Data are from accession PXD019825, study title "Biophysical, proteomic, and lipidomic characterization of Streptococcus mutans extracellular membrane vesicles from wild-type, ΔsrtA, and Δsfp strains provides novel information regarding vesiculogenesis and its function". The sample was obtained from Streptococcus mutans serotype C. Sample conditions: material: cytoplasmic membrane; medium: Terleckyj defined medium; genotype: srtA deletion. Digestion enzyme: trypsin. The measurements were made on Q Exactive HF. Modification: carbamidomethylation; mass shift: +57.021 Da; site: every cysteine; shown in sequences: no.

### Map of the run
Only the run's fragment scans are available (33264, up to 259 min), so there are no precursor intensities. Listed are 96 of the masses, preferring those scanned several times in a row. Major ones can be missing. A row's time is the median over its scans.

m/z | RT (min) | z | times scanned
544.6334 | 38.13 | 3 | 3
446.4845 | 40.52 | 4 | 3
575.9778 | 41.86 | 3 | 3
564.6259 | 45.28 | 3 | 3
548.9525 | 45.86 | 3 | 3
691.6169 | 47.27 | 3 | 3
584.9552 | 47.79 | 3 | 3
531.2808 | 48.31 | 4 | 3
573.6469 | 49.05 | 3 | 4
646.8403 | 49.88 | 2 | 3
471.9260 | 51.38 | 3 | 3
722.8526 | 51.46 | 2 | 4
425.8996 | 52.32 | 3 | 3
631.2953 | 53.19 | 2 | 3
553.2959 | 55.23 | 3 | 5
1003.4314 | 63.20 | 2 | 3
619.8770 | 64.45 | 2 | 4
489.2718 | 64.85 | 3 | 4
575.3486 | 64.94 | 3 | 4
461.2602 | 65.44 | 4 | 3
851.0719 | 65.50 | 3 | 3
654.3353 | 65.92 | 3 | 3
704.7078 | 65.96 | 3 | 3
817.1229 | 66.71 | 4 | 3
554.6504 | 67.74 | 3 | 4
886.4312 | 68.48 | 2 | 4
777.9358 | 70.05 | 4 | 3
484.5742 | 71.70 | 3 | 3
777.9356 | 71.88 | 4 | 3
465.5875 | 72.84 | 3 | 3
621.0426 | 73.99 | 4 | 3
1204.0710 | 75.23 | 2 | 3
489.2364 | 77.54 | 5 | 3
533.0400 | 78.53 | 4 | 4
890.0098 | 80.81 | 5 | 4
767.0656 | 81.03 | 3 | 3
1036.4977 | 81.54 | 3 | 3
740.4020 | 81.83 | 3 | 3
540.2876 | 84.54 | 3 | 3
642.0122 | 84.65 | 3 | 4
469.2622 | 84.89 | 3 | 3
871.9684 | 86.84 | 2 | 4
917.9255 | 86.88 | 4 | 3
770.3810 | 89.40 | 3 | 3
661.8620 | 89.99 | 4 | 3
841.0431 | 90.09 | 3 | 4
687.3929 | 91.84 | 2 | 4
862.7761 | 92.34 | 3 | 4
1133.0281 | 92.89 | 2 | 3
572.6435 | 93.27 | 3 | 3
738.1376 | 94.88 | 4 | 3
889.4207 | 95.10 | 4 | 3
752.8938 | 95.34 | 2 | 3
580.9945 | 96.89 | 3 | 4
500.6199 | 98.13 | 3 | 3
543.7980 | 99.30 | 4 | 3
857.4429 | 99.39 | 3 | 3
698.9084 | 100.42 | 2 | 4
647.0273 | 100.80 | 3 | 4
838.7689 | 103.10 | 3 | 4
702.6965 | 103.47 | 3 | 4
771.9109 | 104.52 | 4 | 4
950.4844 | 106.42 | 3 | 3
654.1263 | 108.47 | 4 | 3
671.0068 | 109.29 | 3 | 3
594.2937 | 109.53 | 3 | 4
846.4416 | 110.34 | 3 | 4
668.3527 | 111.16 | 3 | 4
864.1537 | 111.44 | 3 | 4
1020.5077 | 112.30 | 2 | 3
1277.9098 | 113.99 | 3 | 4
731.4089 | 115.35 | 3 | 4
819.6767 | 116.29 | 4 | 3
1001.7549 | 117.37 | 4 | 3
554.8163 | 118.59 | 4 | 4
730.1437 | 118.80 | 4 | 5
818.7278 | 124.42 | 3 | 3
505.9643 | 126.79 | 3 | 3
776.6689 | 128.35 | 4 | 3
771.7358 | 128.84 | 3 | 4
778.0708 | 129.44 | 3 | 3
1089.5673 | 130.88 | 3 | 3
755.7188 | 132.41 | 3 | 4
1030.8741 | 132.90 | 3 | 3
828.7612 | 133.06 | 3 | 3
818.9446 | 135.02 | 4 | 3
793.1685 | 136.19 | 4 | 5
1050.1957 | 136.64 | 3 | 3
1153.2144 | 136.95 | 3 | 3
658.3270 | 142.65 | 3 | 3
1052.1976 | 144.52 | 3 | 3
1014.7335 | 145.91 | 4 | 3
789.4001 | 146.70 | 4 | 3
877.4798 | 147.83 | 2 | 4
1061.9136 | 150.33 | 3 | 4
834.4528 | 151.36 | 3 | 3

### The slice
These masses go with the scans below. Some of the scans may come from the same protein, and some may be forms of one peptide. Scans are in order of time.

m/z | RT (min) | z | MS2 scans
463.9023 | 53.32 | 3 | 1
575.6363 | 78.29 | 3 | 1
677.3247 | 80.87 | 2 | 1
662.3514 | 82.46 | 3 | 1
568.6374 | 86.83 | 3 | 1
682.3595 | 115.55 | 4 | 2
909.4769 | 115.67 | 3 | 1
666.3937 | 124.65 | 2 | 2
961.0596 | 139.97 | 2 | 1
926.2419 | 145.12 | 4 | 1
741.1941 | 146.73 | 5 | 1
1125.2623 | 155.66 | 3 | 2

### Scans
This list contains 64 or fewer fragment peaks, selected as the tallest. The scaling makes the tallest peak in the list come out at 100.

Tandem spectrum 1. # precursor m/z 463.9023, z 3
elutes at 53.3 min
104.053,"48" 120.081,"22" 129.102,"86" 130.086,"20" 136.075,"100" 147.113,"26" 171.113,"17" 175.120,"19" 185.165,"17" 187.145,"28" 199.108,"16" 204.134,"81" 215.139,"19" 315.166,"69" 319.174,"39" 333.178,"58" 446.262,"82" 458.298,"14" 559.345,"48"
Fragment matches: 129.102 -> y1-H2O, 446.262 -> y4, 204.134 -> y2, 315.166 -> y3-H2O, 333.178 -> y3, 104.053 -> immonium M, 559.345 -> y5, 187.145 -> a2, 147.113 -> y1, 130.086 -> y1-NH3, 215.139 -> b2, 171.113 -> int TP-CO, 199.108 -> int TP
Suggested sequence: ITPTDDGMIIEGK
Certainty: 0.99
From: 3-phosphoshikimate 1-carboxyvinyltransferase (aroA, Q8DUV8)

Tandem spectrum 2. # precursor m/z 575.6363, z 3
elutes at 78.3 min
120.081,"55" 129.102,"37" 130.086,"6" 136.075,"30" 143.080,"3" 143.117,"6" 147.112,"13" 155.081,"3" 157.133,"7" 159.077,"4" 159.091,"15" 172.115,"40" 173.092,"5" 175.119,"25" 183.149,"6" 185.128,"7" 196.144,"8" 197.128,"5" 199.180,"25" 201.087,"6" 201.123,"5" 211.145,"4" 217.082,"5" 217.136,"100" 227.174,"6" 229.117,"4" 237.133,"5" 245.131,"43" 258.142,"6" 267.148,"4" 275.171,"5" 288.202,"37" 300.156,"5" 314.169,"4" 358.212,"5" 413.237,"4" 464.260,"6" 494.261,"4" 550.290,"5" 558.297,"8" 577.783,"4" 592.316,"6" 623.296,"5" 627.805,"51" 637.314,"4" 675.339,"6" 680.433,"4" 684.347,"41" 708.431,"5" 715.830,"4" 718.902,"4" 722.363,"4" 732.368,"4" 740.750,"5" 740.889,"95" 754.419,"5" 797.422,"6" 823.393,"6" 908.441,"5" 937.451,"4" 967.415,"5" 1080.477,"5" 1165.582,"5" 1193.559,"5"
Fragment matches: none made
Suggested sequence: unidentified

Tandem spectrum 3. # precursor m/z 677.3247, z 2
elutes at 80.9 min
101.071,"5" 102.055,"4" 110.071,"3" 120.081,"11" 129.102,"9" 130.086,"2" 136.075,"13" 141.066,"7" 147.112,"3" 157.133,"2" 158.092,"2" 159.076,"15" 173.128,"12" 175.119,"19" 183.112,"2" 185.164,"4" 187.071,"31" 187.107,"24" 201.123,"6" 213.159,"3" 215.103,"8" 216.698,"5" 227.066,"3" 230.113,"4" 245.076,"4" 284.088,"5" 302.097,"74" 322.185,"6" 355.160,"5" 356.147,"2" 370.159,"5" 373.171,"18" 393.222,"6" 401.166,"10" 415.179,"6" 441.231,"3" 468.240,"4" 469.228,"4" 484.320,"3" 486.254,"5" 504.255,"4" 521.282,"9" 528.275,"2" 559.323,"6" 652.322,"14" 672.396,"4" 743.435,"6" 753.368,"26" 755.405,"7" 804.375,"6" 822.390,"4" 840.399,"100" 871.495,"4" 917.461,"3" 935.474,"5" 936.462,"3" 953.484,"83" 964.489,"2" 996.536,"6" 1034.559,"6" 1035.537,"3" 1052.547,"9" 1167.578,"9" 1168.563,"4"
Fragment matches: 840.399 -> y7, 953.484 -> y8, 302.097 -> b3, 187.071 -> b2, 753.368 -> y6, 187.107 -> int DV-CO, 175.119 -> y1, 373.171 -> a4, 159.076 -> a2, 652.322 -> y5, 173.128 -> int LS-CO, 120.081 -> immonium F, 401.166 -> b4, 1167.578 -> y10, 1052.547 -> y9, 521.282 -> y4, 215.103 -> int DV, 393.222 -> y3, 322.185 -> y2, 201.123 -> int LS, 101.071 -> immonium Q, 284.088 -> b3-H2O, 935.474 -> y8-H2O, 822.390 -> y7-H2O, 102.055 -> immonium E, 245.076 -> int ED, 185.164 -> int VL-CO, 468.240 -> y8-H2O 2+, 504.255 -> y4-NH3, 1035.537 -> y9-NH3, 936.462 -> y8-NH3, 213.159 -> int VL, 227.066 -> int ED-H2O, 158.092 -> y1-NH3, 183.112 -> int LS-H2O
Suggested sequence: GEDVLSTMQAFR
Certainty: 0.99
From: 3-phosphoshikimate 1-carboxyvinyltransferase (aroA, Q8DUV8)

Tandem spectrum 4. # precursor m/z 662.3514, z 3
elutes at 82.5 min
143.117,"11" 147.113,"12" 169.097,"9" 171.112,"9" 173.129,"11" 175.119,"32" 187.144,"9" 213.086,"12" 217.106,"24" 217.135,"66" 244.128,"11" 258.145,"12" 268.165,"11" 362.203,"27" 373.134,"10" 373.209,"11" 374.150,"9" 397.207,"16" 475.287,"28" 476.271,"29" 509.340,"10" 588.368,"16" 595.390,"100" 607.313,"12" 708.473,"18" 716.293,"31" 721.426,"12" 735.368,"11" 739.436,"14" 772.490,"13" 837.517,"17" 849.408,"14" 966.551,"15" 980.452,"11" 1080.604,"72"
Fragment matches: none made
Suggested sequence: none found

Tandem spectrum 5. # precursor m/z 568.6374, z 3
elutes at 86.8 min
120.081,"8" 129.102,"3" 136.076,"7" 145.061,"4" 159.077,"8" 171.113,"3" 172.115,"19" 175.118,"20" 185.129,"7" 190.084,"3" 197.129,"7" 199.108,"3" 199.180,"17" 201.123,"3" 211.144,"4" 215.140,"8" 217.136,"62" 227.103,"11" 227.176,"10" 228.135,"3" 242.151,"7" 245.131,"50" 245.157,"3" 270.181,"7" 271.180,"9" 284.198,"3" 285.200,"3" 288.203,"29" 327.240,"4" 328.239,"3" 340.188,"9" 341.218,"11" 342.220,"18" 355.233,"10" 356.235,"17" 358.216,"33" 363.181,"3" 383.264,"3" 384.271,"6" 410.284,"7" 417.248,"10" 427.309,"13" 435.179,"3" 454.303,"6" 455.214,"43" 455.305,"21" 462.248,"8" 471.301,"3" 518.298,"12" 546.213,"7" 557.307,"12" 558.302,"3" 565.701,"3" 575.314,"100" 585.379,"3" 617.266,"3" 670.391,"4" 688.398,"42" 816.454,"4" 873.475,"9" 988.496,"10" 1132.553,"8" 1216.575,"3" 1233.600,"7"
Fragment matches: 575.314 -> y5, 217.136 -> a2, 245.131 -> b2, 688.398 -> y6, 358.216 -> b3, 288.203 -> y2, 175.118 -> y1, 199.180 -> int IL-CO, 557.307 -> y5-H2O, 518.298 -> y4, 227.176 -> int IL, 417.248 -> y3, 988.496 -> y9, 271.180 -> y2-NH3, 873.475 -> y8, 215.140 -> int IT, 1132.553 -> y11, 159.077 -> int TG, 197.129 -> int IT-H2O, 1233.600 -> y12, 242.151 -> int QL, 670.391 -> y6-H2O, 816.454 -> y7, 145.061 -> int GS, 171.113 -> int LG, 1216.575 -> y12-NH3, 471.301 -> b4
Suggested sequence: MILITGSN(+0.98)GQLGTELR
Certainty: 0.99
From: dTDP-4-dehydrorhamnose reductase (rmlD, O33664)

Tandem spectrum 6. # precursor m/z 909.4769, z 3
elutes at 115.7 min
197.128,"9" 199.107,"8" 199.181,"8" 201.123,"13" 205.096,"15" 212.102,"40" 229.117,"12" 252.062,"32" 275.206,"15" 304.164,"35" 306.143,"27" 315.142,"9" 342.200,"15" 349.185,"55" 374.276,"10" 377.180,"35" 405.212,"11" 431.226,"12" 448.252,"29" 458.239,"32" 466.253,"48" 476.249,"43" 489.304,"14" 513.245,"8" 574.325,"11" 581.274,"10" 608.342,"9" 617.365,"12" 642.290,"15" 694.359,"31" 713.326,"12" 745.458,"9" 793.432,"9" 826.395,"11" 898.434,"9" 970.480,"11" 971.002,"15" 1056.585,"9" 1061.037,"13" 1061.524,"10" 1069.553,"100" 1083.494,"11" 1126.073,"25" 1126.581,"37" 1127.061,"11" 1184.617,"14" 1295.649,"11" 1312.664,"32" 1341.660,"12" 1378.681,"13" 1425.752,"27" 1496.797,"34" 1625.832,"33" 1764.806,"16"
Fragment matches: 1069.553 -> y17 2+, 349.185 -> a4, 476.249 -> b5, 212.102 -> b3-H2O, 1126.581 -> y18 2+ 13C, 304.164 -> int GFV, 377.180 -> b4, 1496.797 -> y12, 1625.832 -> y13, 458.239 -> b5-H2O, 1312.664 -> y10, 448.252 -> a5, 306.143 -> int TGF, 1425.752 -> y11, 1126.073 -> y18 2+, 205.096 -> int GF, 275.206 -> y2, 1184.617 -> y9, 489.304 -> y4, 1061.037 -> y17-NH3 2+, 617.365 -> y5, 713.326 -> int PTWQEA, 405.212 -> int TGFV, 970.480 -> y15 2+, 1295.649 -> y10-NH3, 374.276 -> y3, 315.142 -> int WQ, 745.458 -> y6, 513.245 -> int PTWQ, 199.107 -> int PT
Suggested sequence: ATGFVIPTWQEALQEFYKQDVKK
Certainty: 0.99
From: dTDP-4-dehydrorhamnose reductase (rmlD, O33664)

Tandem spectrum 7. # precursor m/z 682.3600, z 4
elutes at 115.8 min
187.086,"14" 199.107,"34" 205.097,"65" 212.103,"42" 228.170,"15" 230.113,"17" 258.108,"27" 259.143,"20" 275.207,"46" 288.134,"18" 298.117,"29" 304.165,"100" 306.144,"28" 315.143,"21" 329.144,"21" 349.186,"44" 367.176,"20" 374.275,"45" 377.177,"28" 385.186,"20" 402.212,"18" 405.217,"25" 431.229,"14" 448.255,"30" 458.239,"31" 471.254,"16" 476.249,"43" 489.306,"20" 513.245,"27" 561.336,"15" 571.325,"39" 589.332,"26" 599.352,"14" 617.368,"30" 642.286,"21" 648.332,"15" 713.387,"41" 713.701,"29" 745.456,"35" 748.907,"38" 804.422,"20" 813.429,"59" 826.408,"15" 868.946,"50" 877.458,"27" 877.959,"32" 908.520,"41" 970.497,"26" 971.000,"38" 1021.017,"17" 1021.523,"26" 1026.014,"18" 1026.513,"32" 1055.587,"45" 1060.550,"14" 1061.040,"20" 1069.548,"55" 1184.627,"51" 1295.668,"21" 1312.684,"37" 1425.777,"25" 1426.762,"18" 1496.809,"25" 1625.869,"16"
The same neutral mass as scan 6, at another charge and at about the same time. Shared peaks include scan 6's y4, y6, y9, y10, y11, y12, y15 2+ and y17 2+.
Fragment matches: 304.165 -> int GFV, 205.097 -> int GF, 813.429 -> y13 2+, 1069.548 -> y17 2+, 1184.627 -> y9, 868.946 -> y14-NH3 2+, 275.207 -> y2, 1055.587 -> y8, 374.275 -> y3, 349.186 -> a4, 476.249 -> b5, 212.103 -> b3-H2O, 713.387 -> y11 2+, 908.520 -> y7, 571.325 -> b6-H2O, 748.907 -> y12 2+, 971.000 -> y15 2+ 13C, 1312.684 -> y10, 745.456 -> y6, 199.107 -> int PT, 877.959 -> y14 2+ 13C, 458.239 -> b5-H2O, 448.255 -> a5, 306.144 -> int TGF, 377.177 -> b4, 877.458 -> y14 2+, 513.245 -> int PTWQ, 258.108 -> int QE, 1021.523 -> y16 2+ 13C, 589.332 -> b6, 970.497 -> y15 2+, 1496.809 -> y12, 1425.777 -> y11, 642.286 -> int PTWQE, 1295.668 -> y10-NH3, 329.144 -> int QEA, 315.143 -> int WQ, 367.176 -> int PTW-H2O, 385.186 -> int PTW, 489.306 -> y4, 1061.040 -> y17-NH3 2+, 804.422 -> y13-H2O 2+, 288.134 -> int TW, 1021.017 -> y16 2+, 230.113 -> b3, 471.254 -> int KQDV, 561.336 -> a6, 228.170 -> int VK, 648.332 -> y10-NH3 2+, 599.352 -> y5-H2O, 1060.550 -> y17-H2O 2+
Suggested sequence: ATGFVIPTWQEALQEFYKQDVKK
Certainty: 0.99
From: dTDP-4-dehydrorhamnose reductase (rmlD, O33664)

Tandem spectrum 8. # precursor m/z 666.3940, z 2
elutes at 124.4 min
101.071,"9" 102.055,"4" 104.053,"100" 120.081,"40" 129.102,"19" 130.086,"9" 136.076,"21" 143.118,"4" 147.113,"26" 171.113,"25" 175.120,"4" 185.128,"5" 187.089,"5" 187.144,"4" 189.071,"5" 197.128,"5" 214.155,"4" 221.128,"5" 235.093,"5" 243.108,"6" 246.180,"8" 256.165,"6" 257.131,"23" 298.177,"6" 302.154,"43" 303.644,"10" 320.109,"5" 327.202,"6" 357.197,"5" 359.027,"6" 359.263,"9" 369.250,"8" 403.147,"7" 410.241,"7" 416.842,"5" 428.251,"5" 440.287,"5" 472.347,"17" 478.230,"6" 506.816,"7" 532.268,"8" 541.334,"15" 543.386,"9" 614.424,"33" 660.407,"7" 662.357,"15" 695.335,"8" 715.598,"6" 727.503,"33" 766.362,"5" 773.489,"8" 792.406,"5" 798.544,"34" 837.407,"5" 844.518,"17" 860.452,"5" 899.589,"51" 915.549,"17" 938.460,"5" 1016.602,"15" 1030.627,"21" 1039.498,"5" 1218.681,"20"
Fragment matches: 104.053 -> immonium M, 899.589 -> y9, 302.154 -> b3, 798.544 -> y8, 614.424 -> y6, 727.503 -> y7, 147.113 -> y1, 171.113 -> b2, 1030.627 -> y10, 1218.681 -> y12, 129.102 -> y1-H2O, 472.347 -> y4, 130.086 -> y1-NH3, 543.386 -> y5, 359.263 -> y3, 246.180 -> y2, 369.250 -> int IAAL, 506.816 -> y10-H2O 2+, 327.202 -> int AIAA, 256.165 -> int AIA, 185.128 -> int AI, 860.452 -> b9, 189.071 -> int GM, 320.109 -> int GMM, 143.118 -> a2
Suggested sequence: IGMMTAIAALLVK
Certainty: 0.99
From: 3-phosphoshikimate 1-carboxyvinyltransferase (aroA, Q8DUV8)

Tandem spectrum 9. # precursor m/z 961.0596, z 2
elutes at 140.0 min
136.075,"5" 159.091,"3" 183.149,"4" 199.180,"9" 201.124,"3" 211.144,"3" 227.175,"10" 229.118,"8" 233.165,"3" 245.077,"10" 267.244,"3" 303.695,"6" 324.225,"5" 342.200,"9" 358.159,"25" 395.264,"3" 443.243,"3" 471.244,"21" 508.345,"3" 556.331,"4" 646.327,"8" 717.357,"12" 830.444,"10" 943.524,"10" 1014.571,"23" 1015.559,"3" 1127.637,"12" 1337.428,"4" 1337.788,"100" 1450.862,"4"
Fragment matches: 1337.788 -> y13, 358.159 -> int IDE, 1014.571 -> y10, 471.244 -> b4, 717.357 -> y7, 1127.637 -> y11, 227.175 -> b2, 943.524 -> y9, 830.444 -> y8, 245.077 -> int DE, 199.180 -> a2, 342.200 -> b3, 229.118 -> int ID, 646.327 -> y6, 324.225 -> int LPI, 183.149 -> int LP-CO, 1450.862 -> y14, 201.124 -> int ID-CO, 508.345 -> int PIIAL, 211.144 -> int LP, 395.264 -> int PIIA
Suggested sequence: LIDELPIIALLATQANGR
Certainty: 0.99
From: 3-phosphoshikimate 1-carboxyvinyltransferase (aroA, Q8DUV8)

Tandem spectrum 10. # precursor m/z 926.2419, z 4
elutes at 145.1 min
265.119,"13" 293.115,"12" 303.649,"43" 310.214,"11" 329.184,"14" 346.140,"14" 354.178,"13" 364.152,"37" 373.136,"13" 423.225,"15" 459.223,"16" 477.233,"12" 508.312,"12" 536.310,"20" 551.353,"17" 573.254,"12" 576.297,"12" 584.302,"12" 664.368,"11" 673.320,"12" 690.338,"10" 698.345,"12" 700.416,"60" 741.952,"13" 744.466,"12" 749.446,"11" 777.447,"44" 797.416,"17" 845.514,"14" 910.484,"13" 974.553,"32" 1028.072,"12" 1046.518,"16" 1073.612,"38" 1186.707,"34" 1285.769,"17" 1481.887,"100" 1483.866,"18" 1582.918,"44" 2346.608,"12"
Fragment matches: 1481.887 -> y14, 1582.918 -> y15, 1073.612 -> y10, 364.152 -> b3, 1186.707 -> y11, 974.553 -> y9, 1285.769 -> y12, 1046.518 -> b9, 459.223 -> b4-H2O, 329.184 -> y3-H2O, 346.140 -> b3-H2O, 845.514 -> y8, 373.136 -> int EDGA, 265.119 -> a2, 576.297 -> b5, 293.115 -> b2, 673.320 -> b6-NH3, 744.466 -> y7, 477.233 -> b4, 690.338 -> b6
Suggested sequence: EYALVNLDQLNVFEDGAEVTPVVLVETGIVKAEK
Certainty: 0.90
From: Large ribosomal subunit protein uL15 (rplO, Q8DS31)

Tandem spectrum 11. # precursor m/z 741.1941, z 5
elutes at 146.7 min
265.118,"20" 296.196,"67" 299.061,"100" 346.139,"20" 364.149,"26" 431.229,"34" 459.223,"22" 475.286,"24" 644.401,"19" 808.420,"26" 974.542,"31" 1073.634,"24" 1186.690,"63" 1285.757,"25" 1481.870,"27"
Same neutral mass as scan 10, at another charge, but 2 min later. Shared peaks include that scan's b3, y9, y10, y11, y12 and y14.
Fragment matches: 296.196 -> int PVV, 1186.690 -> y11, 974.542 -> y9, 1481.870 -> y14, 364.149 -> b3, 1285.757 -> y12, 475.286 -> y4, 1073.634 -> y10, 459.223 -> b4-H2O, 265.118 -> a2, 346.139 -> b3-H2O
Suggested sequence: EYALVNLDQLNVFEDGAEVTPVVLVETGIVKAEK
Certainty: 0.60
Alternative assignments: other (prob. 0.40)
From: Large ribosomal subunit protein uL15 (rplO, Q8DS31), if the peptide is right

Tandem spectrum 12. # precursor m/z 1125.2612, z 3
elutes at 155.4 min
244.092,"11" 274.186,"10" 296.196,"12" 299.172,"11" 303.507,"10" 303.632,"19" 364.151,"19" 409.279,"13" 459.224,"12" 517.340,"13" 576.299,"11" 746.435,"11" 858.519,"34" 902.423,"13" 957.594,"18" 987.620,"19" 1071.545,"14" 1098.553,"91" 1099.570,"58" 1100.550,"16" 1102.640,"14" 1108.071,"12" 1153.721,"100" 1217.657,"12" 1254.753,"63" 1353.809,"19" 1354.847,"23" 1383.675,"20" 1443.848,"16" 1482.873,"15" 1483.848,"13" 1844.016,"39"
Against scan 10, the neutral mass is about 328.18 Da lighter. Shared peaks include that scan's b3 and b5. Shifted by that mass: that scan's y8 to 517.340 (y5 here), y11 to 858.519 (y8 here), y12 to 957.594 (y9 here), y14 to 1153.721 (y11 here), y15 to 1254.753 (y12 here).
Fragment matches: 1153.721 -> y11, 1254.753 -> y12, 1099.570 -> y21-NH3 2+, 858.519 -> y8, 1353.809 -> y13, 364.151 -> b3, 957.594 -> y9, 1482.873 -> y14, 517.340 -> y5, 409.279 -> int PVVL, 459.224 -> b4-H2O, 296.196 -> int PVV, 244.092 -> int DQ, 576.299 -> b5
Suggested sequence: EYALVNLDQLNVFEDGAEVTPVVLVETGIVK
Certainty: 0.90
From: Large ribosomal subunit protein uL15 (rplO, Q8DS31)

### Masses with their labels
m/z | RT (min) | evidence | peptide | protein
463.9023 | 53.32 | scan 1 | ITPTDDGMIIEGK | aroA
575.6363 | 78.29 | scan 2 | unlabelled | -
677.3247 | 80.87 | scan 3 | GEDVLSTMQAFR | aroA
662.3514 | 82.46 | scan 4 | unlabelled | -
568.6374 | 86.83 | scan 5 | MILITGSN(+0.98)GQLGTELR | rmlD
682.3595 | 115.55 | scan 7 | ATGFVIPTWQEALQEFYKQDVKK | rmlD
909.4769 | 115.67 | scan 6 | ATGFVIPTWQEALQEFYKQDVKK | rmlD
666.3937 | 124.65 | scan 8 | IGMMTAIAALLVK | aroA
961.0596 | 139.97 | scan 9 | LIDELPIIALLATQANGR | aroA
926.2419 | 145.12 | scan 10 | EYALVNLDQLNVFEDGAEVTPVVLVETGIVKAEK | rplO
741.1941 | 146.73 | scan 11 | EYALVNLDQLNVFEDGAEVTPVVLVETGIVKAEK (uncertain) | rplO, if the peptide is right
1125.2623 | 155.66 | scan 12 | EYALVNLDQLNVFEDGAEVTPVVLVETGIVK | rplO

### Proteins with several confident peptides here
- Scans 1, 3, 8 and 9: 4 peptides of 3-phosphoshikimate 1-carboxyvinyltransferase (aroA, Q8DUV8). These scans cover residues 45-56, 310-327, 358-370 and 386-398 of its 427 residues.
- Scans 5, 6 and 7: 2 peptides of dTDP-4-dehydrorhamnose reductase (rmlD, O33664). These scans cover residues 1-16 and 262-284 of its 284 residues.
- Scans 10 and 12: 2 peptides of Large ribosomal subunit protein uL15 (rplO, Q8DS31). These scans cover residues 73-106 of its 146 residues. Scan 11 may belong here too.